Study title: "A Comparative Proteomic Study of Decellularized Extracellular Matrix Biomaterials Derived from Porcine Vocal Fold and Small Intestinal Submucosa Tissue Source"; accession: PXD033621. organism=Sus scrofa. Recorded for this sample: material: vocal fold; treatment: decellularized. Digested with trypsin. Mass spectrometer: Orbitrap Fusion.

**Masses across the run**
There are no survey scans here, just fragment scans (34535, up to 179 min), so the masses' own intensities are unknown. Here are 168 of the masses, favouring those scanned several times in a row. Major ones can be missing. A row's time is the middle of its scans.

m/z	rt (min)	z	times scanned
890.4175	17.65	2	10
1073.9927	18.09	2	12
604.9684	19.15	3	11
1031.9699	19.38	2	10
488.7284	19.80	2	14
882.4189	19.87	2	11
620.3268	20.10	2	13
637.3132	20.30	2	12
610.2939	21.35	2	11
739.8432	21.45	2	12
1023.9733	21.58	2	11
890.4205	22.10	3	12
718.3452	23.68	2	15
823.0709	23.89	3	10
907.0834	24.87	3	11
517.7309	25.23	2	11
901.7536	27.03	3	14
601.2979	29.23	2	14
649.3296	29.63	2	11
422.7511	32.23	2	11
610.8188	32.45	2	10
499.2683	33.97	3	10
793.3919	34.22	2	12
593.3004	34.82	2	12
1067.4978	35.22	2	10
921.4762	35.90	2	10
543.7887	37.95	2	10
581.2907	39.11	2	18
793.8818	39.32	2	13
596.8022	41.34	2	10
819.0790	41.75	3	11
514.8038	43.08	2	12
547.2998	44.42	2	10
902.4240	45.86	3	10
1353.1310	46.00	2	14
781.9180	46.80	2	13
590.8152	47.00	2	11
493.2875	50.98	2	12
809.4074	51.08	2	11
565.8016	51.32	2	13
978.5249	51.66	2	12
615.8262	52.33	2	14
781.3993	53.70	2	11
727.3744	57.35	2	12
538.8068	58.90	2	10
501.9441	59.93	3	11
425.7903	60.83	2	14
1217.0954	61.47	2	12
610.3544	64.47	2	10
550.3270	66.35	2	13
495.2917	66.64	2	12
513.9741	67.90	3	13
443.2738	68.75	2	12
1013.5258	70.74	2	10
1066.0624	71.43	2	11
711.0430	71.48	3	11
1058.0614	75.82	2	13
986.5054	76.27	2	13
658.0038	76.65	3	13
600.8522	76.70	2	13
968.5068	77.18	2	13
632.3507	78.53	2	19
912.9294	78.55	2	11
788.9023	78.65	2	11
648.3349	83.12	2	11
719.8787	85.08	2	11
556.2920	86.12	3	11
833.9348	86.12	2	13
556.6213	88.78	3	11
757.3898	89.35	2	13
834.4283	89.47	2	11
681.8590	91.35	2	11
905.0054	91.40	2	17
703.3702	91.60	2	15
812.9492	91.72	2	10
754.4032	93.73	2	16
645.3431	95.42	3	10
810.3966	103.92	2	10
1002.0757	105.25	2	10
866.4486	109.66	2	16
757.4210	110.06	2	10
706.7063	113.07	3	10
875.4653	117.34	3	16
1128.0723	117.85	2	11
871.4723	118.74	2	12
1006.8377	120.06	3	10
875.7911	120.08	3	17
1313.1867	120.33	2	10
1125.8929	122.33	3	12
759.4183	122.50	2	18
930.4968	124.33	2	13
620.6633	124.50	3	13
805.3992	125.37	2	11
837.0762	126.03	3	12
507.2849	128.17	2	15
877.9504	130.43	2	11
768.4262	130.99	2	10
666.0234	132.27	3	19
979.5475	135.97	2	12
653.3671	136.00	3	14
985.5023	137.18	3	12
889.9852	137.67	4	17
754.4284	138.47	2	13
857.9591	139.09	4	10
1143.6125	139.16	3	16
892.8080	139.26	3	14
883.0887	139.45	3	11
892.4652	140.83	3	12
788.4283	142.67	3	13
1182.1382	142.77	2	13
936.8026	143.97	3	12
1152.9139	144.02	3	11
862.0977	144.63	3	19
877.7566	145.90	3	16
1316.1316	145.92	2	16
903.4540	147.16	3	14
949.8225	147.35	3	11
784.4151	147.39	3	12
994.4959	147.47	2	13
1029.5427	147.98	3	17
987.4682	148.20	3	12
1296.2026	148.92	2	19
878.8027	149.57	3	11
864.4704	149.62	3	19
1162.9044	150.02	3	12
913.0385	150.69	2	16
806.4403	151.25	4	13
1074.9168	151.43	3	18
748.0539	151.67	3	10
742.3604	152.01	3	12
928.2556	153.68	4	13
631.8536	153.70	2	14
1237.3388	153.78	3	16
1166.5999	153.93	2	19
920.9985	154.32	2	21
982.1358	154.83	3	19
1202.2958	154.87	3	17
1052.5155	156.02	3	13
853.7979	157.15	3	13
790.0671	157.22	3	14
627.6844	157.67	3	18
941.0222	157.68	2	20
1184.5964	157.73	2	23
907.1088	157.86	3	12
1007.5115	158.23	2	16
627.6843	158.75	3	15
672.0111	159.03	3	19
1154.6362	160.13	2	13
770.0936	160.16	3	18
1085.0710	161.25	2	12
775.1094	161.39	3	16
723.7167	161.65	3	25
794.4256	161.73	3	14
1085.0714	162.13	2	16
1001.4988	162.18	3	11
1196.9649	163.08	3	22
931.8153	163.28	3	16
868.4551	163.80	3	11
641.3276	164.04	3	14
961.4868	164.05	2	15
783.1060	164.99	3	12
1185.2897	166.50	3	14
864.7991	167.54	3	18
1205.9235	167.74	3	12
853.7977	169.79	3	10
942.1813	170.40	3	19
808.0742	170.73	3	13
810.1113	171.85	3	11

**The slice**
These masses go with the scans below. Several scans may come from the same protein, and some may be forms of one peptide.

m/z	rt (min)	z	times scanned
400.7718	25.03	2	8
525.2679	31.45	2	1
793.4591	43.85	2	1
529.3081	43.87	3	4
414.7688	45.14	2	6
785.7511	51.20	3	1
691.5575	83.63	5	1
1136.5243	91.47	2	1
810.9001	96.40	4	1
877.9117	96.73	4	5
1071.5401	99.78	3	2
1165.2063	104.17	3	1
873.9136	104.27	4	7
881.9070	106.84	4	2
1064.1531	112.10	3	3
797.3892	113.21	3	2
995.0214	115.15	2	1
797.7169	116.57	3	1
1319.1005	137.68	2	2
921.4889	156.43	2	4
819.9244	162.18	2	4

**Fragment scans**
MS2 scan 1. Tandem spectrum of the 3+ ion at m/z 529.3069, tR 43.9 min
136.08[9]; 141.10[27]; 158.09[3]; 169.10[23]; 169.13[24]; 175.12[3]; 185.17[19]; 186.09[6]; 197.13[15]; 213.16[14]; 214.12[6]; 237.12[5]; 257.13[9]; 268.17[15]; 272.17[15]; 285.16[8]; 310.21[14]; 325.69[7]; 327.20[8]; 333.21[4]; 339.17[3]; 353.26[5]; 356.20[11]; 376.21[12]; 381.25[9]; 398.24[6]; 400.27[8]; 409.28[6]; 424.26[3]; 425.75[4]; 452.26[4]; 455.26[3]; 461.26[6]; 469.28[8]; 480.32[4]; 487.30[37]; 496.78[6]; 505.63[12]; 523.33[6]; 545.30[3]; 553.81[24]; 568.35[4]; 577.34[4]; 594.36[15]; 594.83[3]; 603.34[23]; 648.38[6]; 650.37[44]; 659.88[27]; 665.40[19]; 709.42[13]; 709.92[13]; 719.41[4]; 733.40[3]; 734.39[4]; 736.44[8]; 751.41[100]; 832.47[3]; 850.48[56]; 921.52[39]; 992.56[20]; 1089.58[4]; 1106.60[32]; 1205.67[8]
Assignments: y1 at 175.12 | y2 at 272.17 | y3 at 400.27 | y4 at 487.30 | y5 at 650.37 | y5^2 at 325.69 | y6 at 751.41 | y6^2 at 376.21 | y7 at 850.48 | y7^2 at 425.75 | y8 at 921.52 | y8^2 at 461.26 | y9 at 992.56 | y9^2 at 496.78 | y10 at 1106.60 | y10^2 at 553.81 | y11 at 1205.67 | y11^2 at 603.34 | y12^2 at 659.88 | y13^2 at 709.42 | y14^3 at 505.63 | b2 at 169.10 | b3 at 268.17 | b4 at 381.25 | b5 at 480.32 | b6 at 594.36 | b7 at 665.40 | b8 at 736.44 | y1-NH3 at 158.09 | y6-H2O at 733.40 | y6-NH3 at 734.39 | y7-H2O at 832.47 | y8-H2O^2 at 452.26 | y10-NH3 at 1089.58 | y10-NH3^2 at 545.30 | b6-NH3 at 577.34 | b7-NH3 at 648.38 | b8-NH3 at 719.41 | a2 at 141.10 | a4 at 353.26 | internal-PV-CO at 169.13 | internal-VL-CO at 185.17 | internal-NA at 186.09 | internal-PV at 197.13 | internal-VL at 213.16 | internal-VN at 214.12 | internal-NAA at 257.13 | internal-VNA at 285.16 | internal-PVL at 310.21 | internal-LVN at 327.20 | internal-VNAA at 356.20 | internal-LVNA at 398.24 | internal-PVLV at 409.28 | internal-PVLVN at 523.33 | imm(Y) at 136.08 | y13^2 isotope at 709.92
Interpretation: APVLVNAAVTYSKPR
Estimated confidence: firm
Alternatives: n/a
Protein: ATP synthase F(0) complex subunit g, mitochondrial (ATP5MG, A0A287A725)

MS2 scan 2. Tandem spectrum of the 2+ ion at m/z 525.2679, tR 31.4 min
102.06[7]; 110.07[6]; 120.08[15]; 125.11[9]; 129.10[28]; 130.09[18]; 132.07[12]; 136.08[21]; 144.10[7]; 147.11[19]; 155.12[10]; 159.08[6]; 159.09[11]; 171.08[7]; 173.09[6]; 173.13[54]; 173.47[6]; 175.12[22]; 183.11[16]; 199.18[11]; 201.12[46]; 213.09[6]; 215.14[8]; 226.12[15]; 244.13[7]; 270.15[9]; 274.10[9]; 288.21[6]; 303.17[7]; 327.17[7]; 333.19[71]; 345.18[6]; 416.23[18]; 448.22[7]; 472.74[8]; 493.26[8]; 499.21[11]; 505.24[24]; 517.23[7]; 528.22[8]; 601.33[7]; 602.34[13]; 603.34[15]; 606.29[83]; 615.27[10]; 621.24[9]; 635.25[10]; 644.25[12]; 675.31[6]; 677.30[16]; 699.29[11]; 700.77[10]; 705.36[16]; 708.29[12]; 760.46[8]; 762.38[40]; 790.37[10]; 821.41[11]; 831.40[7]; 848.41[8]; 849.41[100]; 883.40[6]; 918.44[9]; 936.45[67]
Assignments: y1 at 147.11 | y2 at 333.19 | y3 at 448.22 | y4 at 505.24 | y5 at 606.29 | y6 at 705.36 | y7 at 762.38 | y8 at 849.41 | y9 at 936.45 | b2 at 201.12 | b4 at 345.18 | y1-H2O at 129.10 | y1-NH3 at 130.09 | y8-H2O at 831.40 | y9-H2O at 918.44 | b2-H2O at 183.11 | b3-H2O at 270.15 | b4-H2O at 327.17 | a2 at 173.13 | internal-TG at 159.08 | internal-SGV-H2O at 226.12 | internal-SGV at 244.13 | internal-TGD at 274.10 | imm(W) at 159.09
Interpretation: LSSGVTGDWK
Estimated confidence: firm
Alternatives: n/a
Protein: NADH-ubiquinone oxidoreductase 75 kDa subunit, mitochondrial (NDUFS1, A0A8D1AAL8)

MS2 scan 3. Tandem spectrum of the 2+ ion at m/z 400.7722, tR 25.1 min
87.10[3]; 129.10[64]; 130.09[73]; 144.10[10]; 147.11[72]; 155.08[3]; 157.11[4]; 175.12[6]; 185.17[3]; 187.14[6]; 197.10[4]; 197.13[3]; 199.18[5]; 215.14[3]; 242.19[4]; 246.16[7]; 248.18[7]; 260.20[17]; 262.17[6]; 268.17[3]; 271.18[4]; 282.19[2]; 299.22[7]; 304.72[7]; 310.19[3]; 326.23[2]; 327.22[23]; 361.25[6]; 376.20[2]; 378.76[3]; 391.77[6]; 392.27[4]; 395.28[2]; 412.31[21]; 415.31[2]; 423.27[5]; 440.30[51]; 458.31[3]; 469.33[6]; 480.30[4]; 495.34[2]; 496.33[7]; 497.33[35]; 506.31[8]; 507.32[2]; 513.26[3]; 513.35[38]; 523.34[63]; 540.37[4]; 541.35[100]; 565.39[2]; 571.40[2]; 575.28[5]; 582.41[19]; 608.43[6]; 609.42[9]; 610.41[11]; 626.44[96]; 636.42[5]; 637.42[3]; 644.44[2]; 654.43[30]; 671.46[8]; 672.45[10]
Assignments: y1 at 147.11 | y2 at 260.20 | y3 at 361.25 | y6 at 644.44 | b3 at 327.22 | b4 at 440.30 | b5 at 541.35 | b5^2 at 271.18 | b6 at 654.43 | y1-H2O at 129.10 | y1-NH3 at 130.09 | y2-H2O at 242.19 | b2-NH3 at 197.10 | b3-NH3 at 310.19 | b4-NH3 at 423.27 | b5-H2O at 523.34 | b5-H2O^2 at 262.17 | b6-H2O at 636.42 | a3 at 299.22 | a4 at 412.31 | a5 at 513.35 | a6 at 626.44 | prec-H2O^2 at 391.77 | prec-NH3^2 at 392.27 | internal-LT-CO at 187.14 | internal-LT-H2O at 197.13 | internal-LT at 215.14
Interpretation: RGILTLK
Estimated confidence: firm
Alternatives: n/a
Protein: Actin, alpha skeletal muscle (ACTA1, P68137) (or a close relative)

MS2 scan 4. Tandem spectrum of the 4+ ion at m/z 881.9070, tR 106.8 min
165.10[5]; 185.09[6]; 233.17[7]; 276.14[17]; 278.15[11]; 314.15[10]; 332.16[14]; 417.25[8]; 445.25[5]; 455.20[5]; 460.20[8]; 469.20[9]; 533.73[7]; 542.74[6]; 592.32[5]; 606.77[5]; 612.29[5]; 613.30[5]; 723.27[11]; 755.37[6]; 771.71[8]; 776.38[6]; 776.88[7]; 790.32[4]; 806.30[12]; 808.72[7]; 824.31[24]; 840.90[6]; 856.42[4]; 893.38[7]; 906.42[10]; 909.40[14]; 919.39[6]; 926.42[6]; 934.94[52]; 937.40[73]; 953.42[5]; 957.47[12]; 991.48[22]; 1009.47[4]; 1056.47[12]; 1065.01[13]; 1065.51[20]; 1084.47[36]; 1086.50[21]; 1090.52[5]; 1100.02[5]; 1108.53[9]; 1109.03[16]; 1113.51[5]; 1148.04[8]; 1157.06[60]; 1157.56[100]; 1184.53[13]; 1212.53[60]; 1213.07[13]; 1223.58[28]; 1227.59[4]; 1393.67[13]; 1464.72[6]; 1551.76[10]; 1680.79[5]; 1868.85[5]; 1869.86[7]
Assignments: y2 at 278.15 | y5 at 592.32 | y7 at 856.42 | y8 at 957.47 | y10 at 1223.58 | y10^2 at 612.29 | y12 at 1393.67 | y13 at 1464.72 | y14 at 1551.76 | y14^2 at 776.38 | y15 at 1680.79 | y15^2 at 840.90 | y16^2 at 906.42 | y17 at 1868.85 | y17^2 at 934.94 | y18^2 at 991.48 | y19^2 at 1065.01 | y20^2 at 1108.53 | y17-NH3^2 at 926.42 | y20-NH3^2 at 1100.02 | b6-H2O at 790.32 | internal-SIM at 332.16 | y14^2 isotope at 776.88 | y19^2 isotope at 1065.51 | y20^2 isotope at 1109.03 | y17 isotope at 1869.86
Interpretation: FRC(+58.01)P(+15.99)ETLFQP(+15.99)SFIGMESAGIHETTYNSIMK
Estimated confidence: tentative
Alternatives: n/a
Protein: Actin, alpha skeletal muscle (ACTA1, P68137), if the peptide is right

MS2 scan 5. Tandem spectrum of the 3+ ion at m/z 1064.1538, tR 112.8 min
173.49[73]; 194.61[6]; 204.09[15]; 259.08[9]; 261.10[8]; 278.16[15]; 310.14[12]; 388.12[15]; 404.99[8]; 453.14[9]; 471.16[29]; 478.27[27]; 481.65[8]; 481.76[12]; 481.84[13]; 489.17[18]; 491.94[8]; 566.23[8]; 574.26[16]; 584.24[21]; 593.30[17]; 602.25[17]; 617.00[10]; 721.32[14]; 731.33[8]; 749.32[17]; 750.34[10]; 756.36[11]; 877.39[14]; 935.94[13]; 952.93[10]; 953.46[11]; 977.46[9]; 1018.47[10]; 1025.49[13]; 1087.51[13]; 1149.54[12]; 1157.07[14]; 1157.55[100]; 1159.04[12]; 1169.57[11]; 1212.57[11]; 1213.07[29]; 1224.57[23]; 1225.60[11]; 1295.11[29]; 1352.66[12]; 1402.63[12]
Assignments: y2 at 278.16 | y4 at 478.27 | y5 at 593.30 | y6 at 756.36 | y9 at 1087.51 | y10 at 1224.57 | y21^2 at 1157.55 | y23^2 at 1295.11 | b2 at 259.08 | b3 at 388.12 | b4 at 489.17 | b5 at 602.25 | b6 at 749.32 | b7 at 877.39 | y22-H2O^2 at 1212.57 | y22-NH3^2 at 1213.07 | b4-H2O at 471.16 | b5-H2O at 584.24 | b21-NH3^2 at 1159.04 | a5 at 574.26
Interpretation: C(+58.01)PETLFQPSFIGMESAGIHETTYN(+0.98)SIMK
Estimated confidence: good
Alternatives: n/a
Protein: Actin, alpha skeletal muscle (ACTA1, P68137)

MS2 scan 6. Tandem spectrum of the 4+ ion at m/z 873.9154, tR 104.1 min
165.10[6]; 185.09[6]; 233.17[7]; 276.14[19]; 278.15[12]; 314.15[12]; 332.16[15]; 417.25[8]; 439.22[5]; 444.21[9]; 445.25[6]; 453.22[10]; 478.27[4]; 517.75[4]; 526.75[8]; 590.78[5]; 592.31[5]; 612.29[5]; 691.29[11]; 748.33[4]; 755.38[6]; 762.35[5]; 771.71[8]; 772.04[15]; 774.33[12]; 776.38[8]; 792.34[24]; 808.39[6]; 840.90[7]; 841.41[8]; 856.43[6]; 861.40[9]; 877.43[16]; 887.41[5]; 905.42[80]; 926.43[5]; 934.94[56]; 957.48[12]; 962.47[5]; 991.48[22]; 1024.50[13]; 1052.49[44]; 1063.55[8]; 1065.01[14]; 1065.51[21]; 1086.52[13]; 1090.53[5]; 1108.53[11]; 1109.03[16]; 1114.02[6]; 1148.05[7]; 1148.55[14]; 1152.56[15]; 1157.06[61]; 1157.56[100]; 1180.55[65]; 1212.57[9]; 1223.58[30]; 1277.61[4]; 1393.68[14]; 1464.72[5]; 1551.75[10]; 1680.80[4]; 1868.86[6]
Assignments: y2 at 278.15 | y4 at 478.27 | y5 at 592.31 | y6 at 755.38 | y7 at 856.43 | y8 at 957.48 | y9 at 1086.52 | y10 at 1223.58 | y10^2 at 612.29 | y12 at 1393.68 | y13 at 1464.72 | y14 at 1551.75 | y14^2 at 776.38 | y15 at 1680.80 | y15^2 at 840.90 | y17 at 1868.86 | y17^2 at 934.94 | y18^2 at 991.48 | y19^2 at 1065.01 | y20^2 at 1108.53 | y21^2 at 1157.06 | y21^3 at 771.71 | b5 at 691.29 | b6 at 792.34 | b7 at 905.42 | b7^2 at 453.22 | b8 at 1052.49 | b8^2 at 526.75 | b9 at 1180.55 | b9^2 at 590.78 | b10 at 1277.61 | b14^2 at 841.41 | y21-H2O^2 at 1148.05 | y21-NH3^2 at 1148.55 | y22-NH3^2 at 1212.57 | b6-H2O at 774.33 | b7-H2O at 887.41 | b7-H2O^2 at 444.21 | b8-H2O^2 at 517.75 | a7 at 877.43 | a8 at 1024.50 | a9 at 1152.56 | internal-PS at 185.09 | internal-FQ at 276.14 | internal-PSF-H2O at 314.15 | internal-PSF at 332.16 | internal-PSFI at 445.25 | y21^3 isotope at 772.04 | y19^2 isotope at 1065.51 | y20^2 isotope at 1109.03 | y21^2 isotope at 1157.56
Interpretation: FRC(+58.01)PETLFQPSFIGMESAGIHETTYNSIMK
Estimated confidence: firm
Alternatives: n/a
Protein: Actin, alpha skeletal muscle (ACTA1, P68137)

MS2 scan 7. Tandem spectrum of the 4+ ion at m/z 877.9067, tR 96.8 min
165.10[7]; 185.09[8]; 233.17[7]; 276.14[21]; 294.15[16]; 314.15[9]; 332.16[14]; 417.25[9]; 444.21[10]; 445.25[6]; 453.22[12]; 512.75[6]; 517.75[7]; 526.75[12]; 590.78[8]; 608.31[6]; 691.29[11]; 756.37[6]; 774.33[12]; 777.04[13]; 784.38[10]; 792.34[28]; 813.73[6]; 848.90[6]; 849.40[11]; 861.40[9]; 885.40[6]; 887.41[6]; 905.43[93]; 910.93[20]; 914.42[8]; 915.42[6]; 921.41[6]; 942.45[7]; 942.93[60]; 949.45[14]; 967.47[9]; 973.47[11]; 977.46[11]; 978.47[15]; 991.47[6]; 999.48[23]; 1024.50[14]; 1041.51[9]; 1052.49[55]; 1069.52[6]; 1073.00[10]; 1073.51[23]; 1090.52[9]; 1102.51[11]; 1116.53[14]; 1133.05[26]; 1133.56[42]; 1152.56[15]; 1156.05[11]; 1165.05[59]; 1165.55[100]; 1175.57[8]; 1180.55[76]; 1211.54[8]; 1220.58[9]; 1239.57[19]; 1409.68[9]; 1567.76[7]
Compared with scan 6, this peptide measures about 15.97 Da heavier. Recurring here: that scan's b5, b6, b7, b7^2, b8, b8^2, b9 and b9^2. Shifted by that mass, divided by the ion's charge: scan 6's y10 to 1239.57, y15^2 to 848.90, y17^2 to 942.93, y18^2 to 999.48, y19^2 to 1073.00.
Assignments: y2 at 294.15 | y5 at 608.31 | y8 at 973.47 | y9 at 1102.51 | y10 at 1239.57 | y12 at 1409.68 | y14 at 1567.76 | y14^2 at 784.38 | y15^2 at 848.90 | y16^2 at 914.42 | y17^2 at 942.93 | y18^2 at 999.48 | y19^2 at 1073.00 | y20^2 at 1116.53 | y21^2 at 1165.05 | y21^3 at 777.04 | b5 at 691.29 | b6 at 792.34 | b7 at 905.43 | b7^2 at 453.22 | b8 at 1052.49 | b8^2 at 526.75 | b9 at 1180.55 | b9^2 at 590.78 | b12^2 at 756.37 | y10-CH4SO at 1175.57 | y17-CH4SO^2 at 910.93 | y18-CH4SO^2 at 967.47 | y21-CH4SO^2 at 1133.05 | y21-H2O^2 at 1156.05 | y22-NH3^2 at 1220.58 | b6-H2O at 774.33 | b7-H2O at 887.41 | b7-H2O^2 at 444.21 | b8-H2O^2 at 517.75 | a8 at 1024.50 | a9 at 1152.56 | internal-PS at 185.09 | internal-FQ at 276.14 | internal-PSF-H2O at 314.15 | internal-PSF at 332.16 | internal-PSFI at 445.25 | y15^2 isotope at 849.40 | y19^2 isotope at 1073.51 | y21-CH4SO^2 isotope at 1133.56 | y21^2 isotope at 1165.55
Interpretation: FRC(+58.01)PETLFQPSFIGMESAGIHETTYNSIM(+15.99)K
Estimated confidence: firm
Alternatives: n/a
Protein: Actin, alpha skeletal muscle (ACTA1, P68137)

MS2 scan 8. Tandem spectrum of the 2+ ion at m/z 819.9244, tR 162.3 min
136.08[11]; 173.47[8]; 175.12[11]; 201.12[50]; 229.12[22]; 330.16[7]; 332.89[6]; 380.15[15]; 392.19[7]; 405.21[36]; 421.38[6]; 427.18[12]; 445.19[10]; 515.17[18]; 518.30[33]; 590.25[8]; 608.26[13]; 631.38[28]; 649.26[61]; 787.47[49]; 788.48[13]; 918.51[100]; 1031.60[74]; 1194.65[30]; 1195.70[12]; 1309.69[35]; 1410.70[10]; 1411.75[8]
Assignments: y1 at 175.12 | y3 at 405.21 | y4 at 518.30 | y5 at 631.38 | y6 at 787.47 | y7 at 918.51 | y8 at 1031.60 | y9 at 1194.65 | y10 at 1309.69 | b2 at 229.12 | b3 at 330.16 | b4 at 445.19 | b5 at 608.26 | b4-H2O at 427.18 | b5-H2O at 590.25 | a2 at 201.12 | internal-TDY at 380.15 | imm(Y) at 136.08
Interpretation: DLTDYLMK(+27.99)ILTER
Estimated confidence: good
Alternatives: n/a
Protein: Actin, alpha skeletal muscle (ACTA1, P68137) (or a close relative)

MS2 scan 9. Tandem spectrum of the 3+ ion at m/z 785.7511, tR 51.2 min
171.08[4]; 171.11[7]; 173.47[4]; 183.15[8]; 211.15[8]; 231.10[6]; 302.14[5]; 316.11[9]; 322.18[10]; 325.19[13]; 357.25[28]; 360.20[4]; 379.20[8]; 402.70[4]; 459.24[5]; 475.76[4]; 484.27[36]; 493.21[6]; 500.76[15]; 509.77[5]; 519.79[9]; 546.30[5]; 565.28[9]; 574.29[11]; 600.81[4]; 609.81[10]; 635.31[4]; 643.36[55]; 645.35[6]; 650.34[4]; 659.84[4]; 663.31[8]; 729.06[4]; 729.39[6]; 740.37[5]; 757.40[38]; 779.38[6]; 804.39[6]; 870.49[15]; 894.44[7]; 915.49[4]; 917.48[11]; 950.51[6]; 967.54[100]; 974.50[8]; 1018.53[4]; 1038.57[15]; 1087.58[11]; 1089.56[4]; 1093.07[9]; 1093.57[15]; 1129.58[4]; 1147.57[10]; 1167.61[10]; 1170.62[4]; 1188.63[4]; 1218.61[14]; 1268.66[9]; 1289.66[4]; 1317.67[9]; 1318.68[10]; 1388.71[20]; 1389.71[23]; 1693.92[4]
Assignments: y3 at 360.20 | y4 at 546.30 | y5 at 643.36 | y5^2 at 322.18 | y6 at 757.40 | y6^2 at 379.20 | y7 at 870.49 | y8 at 967.54 | y8^2 at 484.27 | y9 at 1038.57 | y9^2 at 519.79 | y10 at 1167.61 | y11 at 1268.66 | y16^2 at 915.49 | y19^2 at 1093.07 | b2 at 171.11 | b6 at 663.31 | b9 at 974.50 | b10 at 1087.58 | b11 at 1188.63 | b12 at 1317.67 | b13 at 1388.71 | y6-NH3 at 740.37 | y8-NH3 at 950.51 | y8-NH3^2 at 475.76 | b11-H2O at 1170.62 | b12-H2O^2 at 650.34 | internal-PL-CO at 183.15 | internal-PL at 211.15 | internal-TE at 231.10 | internal-TEA at 302.14 | internal-PLN at 325.19 | internal-PEEH at 493.21 | y19^2 isotope at 1093.57 | b12 isotope at 1318.68 | b13 isotope at 1389.71
Interpretation: VAPEEHPTLLTEAPLNPK(+58.01)ANR
Estimated confidence: fair
Alternatives: n/a
Protein: Actin, alpha skeletal muscle (ACTA1, P68137), if the peptide is right

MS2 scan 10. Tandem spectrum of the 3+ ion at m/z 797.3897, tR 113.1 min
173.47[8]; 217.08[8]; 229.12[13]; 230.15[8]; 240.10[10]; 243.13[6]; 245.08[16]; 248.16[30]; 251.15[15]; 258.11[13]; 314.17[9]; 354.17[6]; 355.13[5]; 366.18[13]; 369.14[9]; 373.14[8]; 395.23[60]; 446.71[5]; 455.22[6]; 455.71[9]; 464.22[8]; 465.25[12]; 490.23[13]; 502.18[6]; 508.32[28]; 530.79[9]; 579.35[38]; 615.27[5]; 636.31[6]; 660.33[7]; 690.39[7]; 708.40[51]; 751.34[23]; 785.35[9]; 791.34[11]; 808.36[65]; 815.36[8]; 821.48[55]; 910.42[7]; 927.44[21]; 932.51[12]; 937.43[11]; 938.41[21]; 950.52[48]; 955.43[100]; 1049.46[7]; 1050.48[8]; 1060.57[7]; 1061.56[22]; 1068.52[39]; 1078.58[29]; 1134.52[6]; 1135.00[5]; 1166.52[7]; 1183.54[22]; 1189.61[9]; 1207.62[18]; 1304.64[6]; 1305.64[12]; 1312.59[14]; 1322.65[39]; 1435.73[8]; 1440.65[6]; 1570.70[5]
Assignments: y2 at 248.16 | y3 at 395.23 | y4 at 508.32 | y5 at 579.35 | y6 at 708.40 | y7 at 821.48 | y8 at 950.52 | y9 at 1078.58 | y10 at 1207.62 | y11 at 1322.65 | y12 at 1435.73 | b2 at 251.15 | b3 at 366.18 | b4 at 465.25 | b6 at 636.31 | b7 at 751.34 | b8 at 808.36 | b9 at 955.43 | b10 at 1068.52 | b11 at 1183.54 | b12 at 1312.59 | b13 at 1440.65 | b14^2 at 785.35 | y2-H2O at 230.15 | y6-H2O at 690.39 | y8-H2O at 932.51 | y9-H2O at 1060.57 | y9-NH3 at 1061.56 | y9-H2O^2 at 530.79 | y10-H2O at 1189.61 | y11-H2O at 1304.64 | y11-NH3 at 1305.64 | b8-NH3 at 791.34 | b9-H2O at 937.43 | b9-NH3 at 938.41 | b11-NH3 at 1166.52 | a9 at 927.44 | internal-DE-CO at 217.08 | internal-LD at 229.12 | internal-EQ-H2O at 240.10 | internal-EL at 243.13 | internal-DE at 245.08 | internal-EQ at 258.11 | internal-LEA at 314.17 | internal-DEQ-H2O at 355.13 | internal-DEQ at 373.14 | internal-DEQE at 502.18
Interpretation: LHDVNGDGFLDEQELEALFTK
Estimated confidence: firm
Alternatives: n/a
Protein: EF-hand domain-containing protein (NUCB2, F1S9A4)

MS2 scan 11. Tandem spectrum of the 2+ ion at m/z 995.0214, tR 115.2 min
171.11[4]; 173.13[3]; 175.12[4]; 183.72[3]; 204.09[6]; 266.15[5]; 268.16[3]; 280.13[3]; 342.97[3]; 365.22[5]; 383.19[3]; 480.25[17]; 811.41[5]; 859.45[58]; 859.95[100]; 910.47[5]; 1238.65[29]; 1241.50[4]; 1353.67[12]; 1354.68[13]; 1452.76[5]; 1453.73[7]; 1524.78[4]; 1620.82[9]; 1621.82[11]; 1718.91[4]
Assignments: y1 at 175.12 | y10 at 1238.65 | y11 at 1353.67 | y14 at 1620.82 | y15^2 at 859.45 | b2 at 171.11 | b13-H2O at 1354.68 | b14-H2O at 1453.73 | internal-PPA at 266.15 | internal-PAV at 268.16 | internal-PPAV at 365.22 | internal-PAVD at 383.19 | internal-PPAVD at 480.25 | y15^2 isotope at 859.95 | y14 isotope at 1621.82
Interpretation: VATPPAVDPTEFFVLTER
Estimated confidence: good
Alternatives: n/a
Protein: Small ribosomal subunit protein mS26 (MRPS26, F1S8A5)

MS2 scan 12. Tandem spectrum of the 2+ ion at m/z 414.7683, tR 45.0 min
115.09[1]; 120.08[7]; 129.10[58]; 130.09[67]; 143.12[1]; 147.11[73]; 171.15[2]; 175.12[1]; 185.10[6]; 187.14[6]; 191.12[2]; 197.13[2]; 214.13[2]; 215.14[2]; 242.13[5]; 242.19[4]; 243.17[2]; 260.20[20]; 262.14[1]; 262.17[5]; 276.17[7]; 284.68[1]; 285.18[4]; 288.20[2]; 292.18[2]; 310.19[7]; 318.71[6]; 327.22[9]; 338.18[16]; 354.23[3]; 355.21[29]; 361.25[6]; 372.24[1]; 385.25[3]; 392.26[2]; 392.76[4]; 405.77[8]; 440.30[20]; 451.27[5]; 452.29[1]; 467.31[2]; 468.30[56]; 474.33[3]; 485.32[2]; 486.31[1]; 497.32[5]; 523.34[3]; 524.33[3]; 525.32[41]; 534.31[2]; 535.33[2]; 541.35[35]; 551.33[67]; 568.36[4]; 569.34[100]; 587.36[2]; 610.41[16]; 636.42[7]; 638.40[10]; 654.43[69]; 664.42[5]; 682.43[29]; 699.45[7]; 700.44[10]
Relative to scan 3, this peptide measures about 27.99 Da heavier. Recurring here: that scan's y1, y2 and y3. Moved by the same mass, divided by the ion's charge: that scan's b3 to 355.21, b4 to 468.30, b5 to 569.34, b5^2 to 285.18, b6 to 682.43.
Assignments: y1 at 147.11 | y2 at 260.20 | y3 at 361.25 | y4 at 474.33 | b1 at 185.10 | b2 at 242.13 | b3 at 355.21 | b4 at 468.30 | b5 at 569.34 | b5^2 at 285.18 | b6 at 682.43 | y1-H2O at 129.10 | y1-NH3 at 130.09 | y2-H2O at 242.19 | y2-NH3 at 243.17 | b3-NH3 at 338.18 | b4-NH3 at 451.27 | b5-H2O at 551.33 | b5-H2O^2 at 276.17 | b6-H2O at 664.42 | a2 at 214.13 | a3 at 327.22 | a4 at 440.30 | a5 at 541.35 | a6 at 654.43 | prec-H2O^2 at 405.77 | internal-LT-CO at 187.14 | internal-LT-H2O at 197.13 | internal-LT at 215.14 | internal-GILT at 385.25
Interpretation: (+27.99)-RGILTLK
Estimated confidence: good
Alternatives: n/a
Protein: Actin, alpha skeletal muscle (ACTA1, P68137) (or a close relative)

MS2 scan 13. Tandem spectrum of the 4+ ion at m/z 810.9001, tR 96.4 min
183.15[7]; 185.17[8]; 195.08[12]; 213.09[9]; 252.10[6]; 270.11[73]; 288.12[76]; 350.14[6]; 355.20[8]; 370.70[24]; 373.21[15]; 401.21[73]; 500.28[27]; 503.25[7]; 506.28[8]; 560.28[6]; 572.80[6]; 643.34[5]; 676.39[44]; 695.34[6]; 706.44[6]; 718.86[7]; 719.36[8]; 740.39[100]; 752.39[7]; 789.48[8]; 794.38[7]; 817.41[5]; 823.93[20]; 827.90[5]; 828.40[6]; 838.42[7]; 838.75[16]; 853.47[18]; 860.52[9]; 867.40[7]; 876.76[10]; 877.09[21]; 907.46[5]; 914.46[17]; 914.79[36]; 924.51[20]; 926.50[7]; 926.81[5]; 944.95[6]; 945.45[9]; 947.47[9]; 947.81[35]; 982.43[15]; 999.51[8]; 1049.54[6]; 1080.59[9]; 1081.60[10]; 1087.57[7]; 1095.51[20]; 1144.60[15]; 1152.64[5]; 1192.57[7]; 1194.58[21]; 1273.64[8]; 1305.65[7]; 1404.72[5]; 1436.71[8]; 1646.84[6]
Assignments: y4 at 506.28 | y5 at 643.34 | y6 at 740.39 | y6^2 at 370.70 | y7 at 853.47 | y8 at 924.51 | y9 at 1087.57 | y10 at 1144.60 | y10^2 at 572.80 | y11 at 1273.64 | y12 at 1436.71 | y12^2 at 718.86 | y14 at 1646.84 | y14^2 at 823.93 | y18^2 at 1049.54 | y23^3 at 838.42 | y24^3 at 876.76 | y25^3 at 914.46 | y26^3 at 947.47 | b3 at 288.12 | b4 at 401.21 | b5 at 500.28 | b23^2 at 1194.58 | y6-CH4SO at 676.39 | y7-CH4SO at 789.48 | y8-CH4SO at 860.52 | y10-CH4SO at 1080.59 | b2-H2O at 213.09 | b3-H2O at 270.11 | a4 at 373.21 | internal-YEG at 350.14 | internal-PIYE at 503.25 | internal-PIYEG at 560.28 | y12^2 isotope at 719.36 | y23^3 isotope at 838.75 | y24^3 isotope at 877.09 | y25^3 isotope at 914.79 | y10-CH4SO isotope at 1081.60
Interpretation: (+27.99)-TTGIVLDSGDGVTHNVPIYEGYALPHAIM(+15.99)R
Estimated confidence: good
Alternatives: n/a
Protein: Actin, alpha skeletal muscle (ACTA1, P68137)

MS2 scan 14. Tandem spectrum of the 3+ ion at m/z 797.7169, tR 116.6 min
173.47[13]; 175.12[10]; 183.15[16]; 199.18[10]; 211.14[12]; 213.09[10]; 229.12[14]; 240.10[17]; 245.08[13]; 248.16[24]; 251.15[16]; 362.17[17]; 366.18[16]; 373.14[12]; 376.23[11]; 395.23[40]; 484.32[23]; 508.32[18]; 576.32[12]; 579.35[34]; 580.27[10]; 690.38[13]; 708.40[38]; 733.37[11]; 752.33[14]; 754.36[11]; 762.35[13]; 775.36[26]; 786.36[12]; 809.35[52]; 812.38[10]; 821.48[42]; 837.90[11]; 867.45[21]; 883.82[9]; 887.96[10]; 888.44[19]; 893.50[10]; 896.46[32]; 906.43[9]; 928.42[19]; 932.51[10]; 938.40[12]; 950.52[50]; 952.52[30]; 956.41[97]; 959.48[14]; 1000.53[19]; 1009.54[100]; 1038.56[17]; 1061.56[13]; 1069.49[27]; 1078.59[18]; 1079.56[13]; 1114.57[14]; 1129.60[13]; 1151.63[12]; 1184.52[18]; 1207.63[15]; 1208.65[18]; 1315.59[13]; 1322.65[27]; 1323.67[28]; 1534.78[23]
Compared with scan 10, the neutral mass is about 0.98 Da heavier. Shared peaks include that scan's y4, y5, y6, y7, y8, y9, y10 and y11. Shifted by that mass: that scan's b7 to 752.33, b8 to 809.35, b9 to 956.41, b10 to 1069.49, b11 to 1184.52.
Assignments: y2 at 248.16 | y3 at 395.23 | y4 at 508.32 | y5 at 579.35 | y6 at 708.40 | y7 at 821.48 | y8 at 950.52 | y9 at 1078.59 | y10 at 1207.63 | y11 at 1322.65 | y16^2 at 906.43 | b2 at 251.15 | b3 at 366.18 | b5 at 580.27 | b7 at 752.33 | b8 at 809.35 | b9 at 956.41 | b10 at 1069.49 | b11 at 1184.52 | y6-H2O at 690.38 | y8-H2O at 932.51 | y9-NH3 at 1061.56 | b9-H2O at 938.40 | a9 at 928.42 | internal-LD at 229.12 | internal-DE at 245.08 | internal-DEQ at 373.14 | y11 isotope at 1323.67
Interpretation: LHDVN(+0.98)GDGFLDEQELEALFTK
Estimated confidence: good
Alternatives: n/a
Protein: EF-hand domain-containing protein (NUCB2, F1S9A4)

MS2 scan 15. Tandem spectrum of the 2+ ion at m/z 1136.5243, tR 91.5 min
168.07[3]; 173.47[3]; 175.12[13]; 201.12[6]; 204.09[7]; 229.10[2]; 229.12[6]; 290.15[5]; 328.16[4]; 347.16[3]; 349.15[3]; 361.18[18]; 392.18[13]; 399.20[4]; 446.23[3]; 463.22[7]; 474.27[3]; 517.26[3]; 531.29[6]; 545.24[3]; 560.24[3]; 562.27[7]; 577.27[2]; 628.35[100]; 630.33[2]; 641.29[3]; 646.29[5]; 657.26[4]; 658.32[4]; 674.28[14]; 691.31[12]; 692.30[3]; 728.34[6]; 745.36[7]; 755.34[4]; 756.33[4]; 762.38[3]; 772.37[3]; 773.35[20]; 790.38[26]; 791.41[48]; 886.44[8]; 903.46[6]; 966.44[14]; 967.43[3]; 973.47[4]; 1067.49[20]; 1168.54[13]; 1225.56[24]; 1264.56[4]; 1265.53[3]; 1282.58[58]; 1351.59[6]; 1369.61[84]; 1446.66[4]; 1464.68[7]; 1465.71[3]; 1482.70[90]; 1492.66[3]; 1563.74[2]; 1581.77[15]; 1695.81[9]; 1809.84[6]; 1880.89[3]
Assignments: y1 at 175.12 | y2 at 290.15 | y3 at 361.18 | y4 at 474.27 | y5 at 531.29 | y6 at 628.35 | y7 at 791.41 | y9 at 1067.49 | y10 at 1168.54 | y11 at 1225.56 | y12 at 1282.58 | y13 at 1369.61 | y14 at 1482.70 | y15 at 1581.77 | y16 at 1695.81 | y17 at 1809.84 | y18 at 1880.89 | b2 at 229.12 | b3 at 392.18 | b4 at 463.22 | b5 at 577.27 | b6 at 691.31 | b7 at 790.38 | b8 at 903.46 | y12-H2O at 1264.56 | y13-H2O at 1351.59 | y14-H2O at 1464.68 | b5-NH3 at 560.24 | b6-NH3 at 674.28 | b7-H2O at 772.37 | b7-NH3 at 773.35 | b8-NH3 at 886.44 | b9-NH3 at 973.47 | a2 at 201.12 | a7 at 762.38 | internal-NN at 229.10 | internal-NNV at 328.16 | internal-YAN at 349.15 | internal-ANNV at 399.20
Interpretation: DLYANNVLSGGTT(+27.99)M(+15.99)YPGIADR
Estimated confidence: good
Alternatives: n/a
Protein: a variant or close relative of Actin, alpha skeletal muscle (ACTA1, P68137)

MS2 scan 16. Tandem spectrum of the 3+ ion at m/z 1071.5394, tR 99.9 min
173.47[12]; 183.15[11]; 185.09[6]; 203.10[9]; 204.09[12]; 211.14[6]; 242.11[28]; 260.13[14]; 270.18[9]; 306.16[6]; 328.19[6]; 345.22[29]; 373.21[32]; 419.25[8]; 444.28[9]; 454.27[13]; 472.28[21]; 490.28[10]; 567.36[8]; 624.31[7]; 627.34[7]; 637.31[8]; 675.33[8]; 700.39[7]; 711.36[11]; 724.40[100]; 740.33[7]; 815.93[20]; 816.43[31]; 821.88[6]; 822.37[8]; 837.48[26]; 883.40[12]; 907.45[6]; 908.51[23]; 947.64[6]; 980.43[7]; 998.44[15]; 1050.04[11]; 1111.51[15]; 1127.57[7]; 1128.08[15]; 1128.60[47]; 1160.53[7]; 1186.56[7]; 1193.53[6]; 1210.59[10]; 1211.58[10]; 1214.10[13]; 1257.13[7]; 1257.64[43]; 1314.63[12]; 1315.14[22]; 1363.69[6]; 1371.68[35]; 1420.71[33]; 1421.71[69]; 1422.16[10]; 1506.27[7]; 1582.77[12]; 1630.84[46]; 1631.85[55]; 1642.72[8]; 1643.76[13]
Assignments: y2 at 306.16 | y3 at 419.25 | y4 at 490.28 | y5 at 627.34 | y6 at 724.40 | y7 at 837.48 | y8 at 908.51 | y10 at 1128.60 | y11 at 1257.64 | y12 at 1420.71 | y14 at 1630.84 | y14^2 at 815.93 | y20^2 at 1127.57 | y23^2 at 1257.13 | y24^2 at 1314.63 | b2 at 203.10 | b3 at 260.13 | b4 at 373.21 | b5 at 472.28 | b7 at 700.39 | b16 at 1582.77 | b2-H2O at 185.09 | b3-H2O at 242.11 | b5-H2O at 454.27 | b6-H2O at 567.36 | a4 at 345.22 | a5 at 444.28 | internal-PI-CO at 183.15 | internal-PI at 211.14 | internal-GIV at 270.18 | internal-VLD at 328.19 | y14^2 isotope at 816.43 | y20^2 isotope at 1128.08 | y24^2 isotope at 1315.14 | y14 isotope at 1631.85
Interpretation: TTGIVLDSGDGVTH(+15.99)NVPIYEGYALPHAIMR
Estimated confidence: fair
Alternatives: n/a
Protein: Actin, alpha skeletal muscle (ACTA1, P68137), if the peptide is right

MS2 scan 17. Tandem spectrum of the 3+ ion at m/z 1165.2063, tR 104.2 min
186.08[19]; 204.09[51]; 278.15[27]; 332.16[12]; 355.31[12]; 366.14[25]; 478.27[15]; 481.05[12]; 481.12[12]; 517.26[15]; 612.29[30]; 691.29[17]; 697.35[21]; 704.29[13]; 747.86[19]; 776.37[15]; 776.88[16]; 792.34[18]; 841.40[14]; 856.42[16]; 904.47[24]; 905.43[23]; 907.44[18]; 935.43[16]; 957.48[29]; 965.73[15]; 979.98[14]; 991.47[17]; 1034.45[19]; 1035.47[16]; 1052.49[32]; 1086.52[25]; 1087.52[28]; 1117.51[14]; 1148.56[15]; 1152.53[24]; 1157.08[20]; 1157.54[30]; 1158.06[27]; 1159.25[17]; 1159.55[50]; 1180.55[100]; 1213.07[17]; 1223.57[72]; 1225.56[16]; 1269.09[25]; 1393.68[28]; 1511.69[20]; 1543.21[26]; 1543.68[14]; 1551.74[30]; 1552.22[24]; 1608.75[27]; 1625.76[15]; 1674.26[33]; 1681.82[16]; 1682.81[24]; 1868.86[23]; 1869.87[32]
Assignments: -
Interpretation: unidentified

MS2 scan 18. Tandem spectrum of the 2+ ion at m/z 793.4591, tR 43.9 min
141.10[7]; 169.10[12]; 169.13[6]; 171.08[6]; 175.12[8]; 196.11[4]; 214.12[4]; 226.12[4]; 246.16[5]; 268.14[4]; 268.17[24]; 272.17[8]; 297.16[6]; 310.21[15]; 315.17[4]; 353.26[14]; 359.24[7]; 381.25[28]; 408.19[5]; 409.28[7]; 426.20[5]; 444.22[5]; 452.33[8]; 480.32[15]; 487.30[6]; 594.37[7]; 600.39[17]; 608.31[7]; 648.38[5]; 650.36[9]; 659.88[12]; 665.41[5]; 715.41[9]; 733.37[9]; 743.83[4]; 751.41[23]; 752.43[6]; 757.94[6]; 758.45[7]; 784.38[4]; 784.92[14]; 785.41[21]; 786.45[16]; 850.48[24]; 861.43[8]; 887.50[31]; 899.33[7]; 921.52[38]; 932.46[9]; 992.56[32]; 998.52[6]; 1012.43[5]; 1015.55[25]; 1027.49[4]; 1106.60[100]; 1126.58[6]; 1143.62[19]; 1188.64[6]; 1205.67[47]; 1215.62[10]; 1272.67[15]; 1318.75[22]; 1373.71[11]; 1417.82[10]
Same neutral mass as scan 1, in a different charge state and at about the same time. Recurring here: scan 1's y5, y6, y7, y8, y9, y10, y11 and y12^2.
Assignments: y1 at 175.12 | y2 at 272.17 | y4 at 487.30 | y5 at 650.36 | y6 at 751.41 | y7 at 850.48 | y8 at 921.52 | y9 at 992.56 | y10 at 1106.60 | y11 at 1205.67 | y12 at 1318.75 | y12^2 at 659.88 | y13 at 1417.82 | y14^2 at 757.94 | b2 at 169.10 | b3 at 268.17 | b4 at 381.25 | b5 at 480.32 | b6 at 594.37 | y11-NH3 at 1188.64 | b7-NH3 at 648.38 | a2 at 141.10 | a4 at 353.26 | a5 at 452.33 | internal-VN at 214.12 | internal-PVL at 310.21 | internal-PVLV at 409.28
Interpretation: APVLVNAAVTYSKPR
Estimated confidence: firm
Alternatives: n/a
Protein: ATP synthase F(0) complex subunit g, mitochondrial (ATP5MG, A0A287A725)

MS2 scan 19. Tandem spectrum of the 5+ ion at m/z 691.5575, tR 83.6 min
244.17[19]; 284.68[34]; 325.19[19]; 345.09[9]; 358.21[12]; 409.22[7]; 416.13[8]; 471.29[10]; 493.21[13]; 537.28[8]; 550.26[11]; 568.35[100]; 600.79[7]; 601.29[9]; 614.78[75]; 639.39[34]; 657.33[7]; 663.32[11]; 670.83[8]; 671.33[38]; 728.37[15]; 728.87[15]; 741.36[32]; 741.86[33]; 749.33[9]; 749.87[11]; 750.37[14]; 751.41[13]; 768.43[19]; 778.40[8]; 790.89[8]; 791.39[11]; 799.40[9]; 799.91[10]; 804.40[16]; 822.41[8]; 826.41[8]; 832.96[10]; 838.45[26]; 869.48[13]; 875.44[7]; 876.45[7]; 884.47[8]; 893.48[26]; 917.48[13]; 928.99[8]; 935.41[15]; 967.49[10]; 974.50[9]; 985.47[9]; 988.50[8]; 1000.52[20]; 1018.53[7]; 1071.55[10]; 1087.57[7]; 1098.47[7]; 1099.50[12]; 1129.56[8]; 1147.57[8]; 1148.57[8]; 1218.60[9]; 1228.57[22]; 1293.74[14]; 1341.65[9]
Assignments: y2 at 244.17 | y3 at 358.21 | y4 at 471.29 | y5 at 568.35 | y5^2 at 284.68 | y6 at 639.39 | y7 at 768.43 | y8 at 869.48 | y12 at 1293.74 | y16^2 at 893.48 | y17^2 at 928.99 | b6 at 822.41 | b7 at 985.47 | b8^2 at 550.26 | b9 at 1228.57 | b9^2 at 614.78 | b10 at 1341.65 | b10^2 at 671.33 | b11^2 at 749.87 | b12^2 at 799.40 | b18^2 at 1129.56 | y7-NH3 at 751.41 | y16-H2O^2 at 884.47 | b5-H2O at 657.33 | b6-H2O at 804.40 | b11-NH3^2 at 741.36 | b12-NH3^2 at 790.89 | b13-NH3^2 at 826.41 | internal-PLN at 325.19 | internal-PEEH at 493.21 | b11-NH3^2 isotope at 741.86 | b11^2 isotope at 750.37 | b12-NH3^2 isotope at 791.39 | b12^2 isotope at 799.91
Interpretation: IWHHTFYNELR(+0.98)VAPEEHPTLLTEAPLNPK
Estimated confidence: good
Alternatives: n/a
Protein: Actin, alpha skeletal muscle (ACTA1, P68137)

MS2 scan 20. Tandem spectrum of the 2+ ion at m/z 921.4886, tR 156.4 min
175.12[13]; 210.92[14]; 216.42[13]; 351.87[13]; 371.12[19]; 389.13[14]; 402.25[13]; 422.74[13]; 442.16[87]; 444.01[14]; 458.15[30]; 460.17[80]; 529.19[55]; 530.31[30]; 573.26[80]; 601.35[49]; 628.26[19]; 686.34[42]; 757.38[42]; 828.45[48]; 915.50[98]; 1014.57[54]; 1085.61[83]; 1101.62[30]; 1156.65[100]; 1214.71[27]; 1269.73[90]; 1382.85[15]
Assignments: y1 at 175.12 | y3 at 402.25 | y4 at 530.31 | y5 at 601.35 | y8 at 915.50 | y9 at 1014.57 | y10 at 1085.61 | y11 at 1156.65 | y12 at 1269.73 | b4 at 389.13 | b5 at 460.17 | b6 at 573.26 | b7 at 686.34 | b8 at 757.38 | b4-H2O at 371.12 | b5-H2O at 442.16
Interpretation: (+27.99)-SDGTAILAAVSNIAQNIR
Estimated confidence: fair
Alternatives: S(+27.99)DGTAILAAVSNIAQNIR - speculative
The fragments leave the site open.
Protein: NADH-ubiquinone oxidoreductase 75 kDa subunit, mitochondrial (NDUFS1, A0A8D1AAL8)

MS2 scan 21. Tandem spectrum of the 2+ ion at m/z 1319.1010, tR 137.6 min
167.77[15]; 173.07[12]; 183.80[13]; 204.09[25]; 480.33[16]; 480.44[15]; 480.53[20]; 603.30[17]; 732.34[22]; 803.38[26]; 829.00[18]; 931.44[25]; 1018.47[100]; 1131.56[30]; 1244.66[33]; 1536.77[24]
Assignments: y4 at 603.30 | y5 at 732.34 | y6 at 803.38 | y7 at 931.44 | y8 at 1018.47 | y9 at 1131.56
Interpretation: ELVDEEADEAYELLSQAENWQR
Estimated confidence: good
Alternatives: n/a
Protein: Laminin subunit alpha-4 (A0A4X1V4N3)

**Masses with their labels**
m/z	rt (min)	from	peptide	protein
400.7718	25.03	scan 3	RGILTLK	ACTA1 (or a close relative)
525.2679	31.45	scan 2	LSSGVTGDWK	NDUFS1
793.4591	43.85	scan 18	APVLVNAAVTYSKPR	ATP5MG
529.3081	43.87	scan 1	APVLVNAAVTYSKPR	ATP5MG
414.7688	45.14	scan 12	(+27.99)-RGILTLK	ACTA1 (or a close relative)
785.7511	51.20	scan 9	VAPEEHPTLLTEAPLNPK(+58.01)ANR (uncertain)	ACTA1, if the peptide is right
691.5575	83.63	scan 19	IWHHTFYNELR(+0.98)VAPEEHPTLLTEAPLNPK	ACTA1
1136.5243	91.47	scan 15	DLYANNVLSGGTT(+27.99)M(+15.99)YPGIADR	a variant or close relative of ACTA1
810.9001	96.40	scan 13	(+27.99)-TTGIVLDSGDGVTHNVPIYEGYALPHAIM(+15.99)R	ACTA1
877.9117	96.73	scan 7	FRC(+58.01)PETLFQPSFIGMESAGIHETTYNSIM(+15.99)K	ACTA1
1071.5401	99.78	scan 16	TTGIVLDSGDGVTH(+15.99)NVPIYEGYALPHAIMR (uncertain)	ACTA1, if the peptide is right
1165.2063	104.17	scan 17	unlabelled	-
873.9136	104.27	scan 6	FRC(+58.01)PETLFQPSFIGMESAGIHETTYNSIMK	ACTA1
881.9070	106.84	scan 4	FRC(+58.01)P(+15.99)ETLFQP(+15.99)SFIGMESAGIHETTYNSIMK (only a guess)	ACTA1, if the peptide is right
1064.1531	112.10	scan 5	C(+58.01)PETLFQPSFIGMESAGIHETTYN(+0.98)SIMK	ACTA1
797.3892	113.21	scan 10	LHDVNGDGFLDEQELEALFTK	NUCB2
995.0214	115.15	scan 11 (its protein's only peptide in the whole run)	VATPPAVDPTEFFVLTER	MRPS26 (rests on one peptide)
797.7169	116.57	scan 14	LHDVN(+0.98)GDGFLDEQELEALFTK	NUCB2
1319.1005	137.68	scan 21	ELVDEEADEAYELLSQAENWQR	Laminin subunit alpha-4 (A0A4X1V4N3)
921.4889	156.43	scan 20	(+27.99)-SDGTAILAAVSNIAQNIR (site uncertain)	NDUFS1
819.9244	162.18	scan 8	DLTDYLMK(+27.99)ILTER	ACTA1 (or a close relative)

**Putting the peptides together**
- Scans 2 and 20: 2 peptides of NADH-ubiquinone oxidoreductase 75 kDa subunit, mitochondrial (NDUFS1, A0A8D1AAL8). These scans cover residues 506-533 of its 749 residues.
- Scans 3, 5, 6, 7, 8, 12, 13, 15 and 19: 7 peptides of Actin, alpha skeletal muscle (ACTA1, P68137) or of its close relatives. Scans 4, 9 and 16 may belong here too.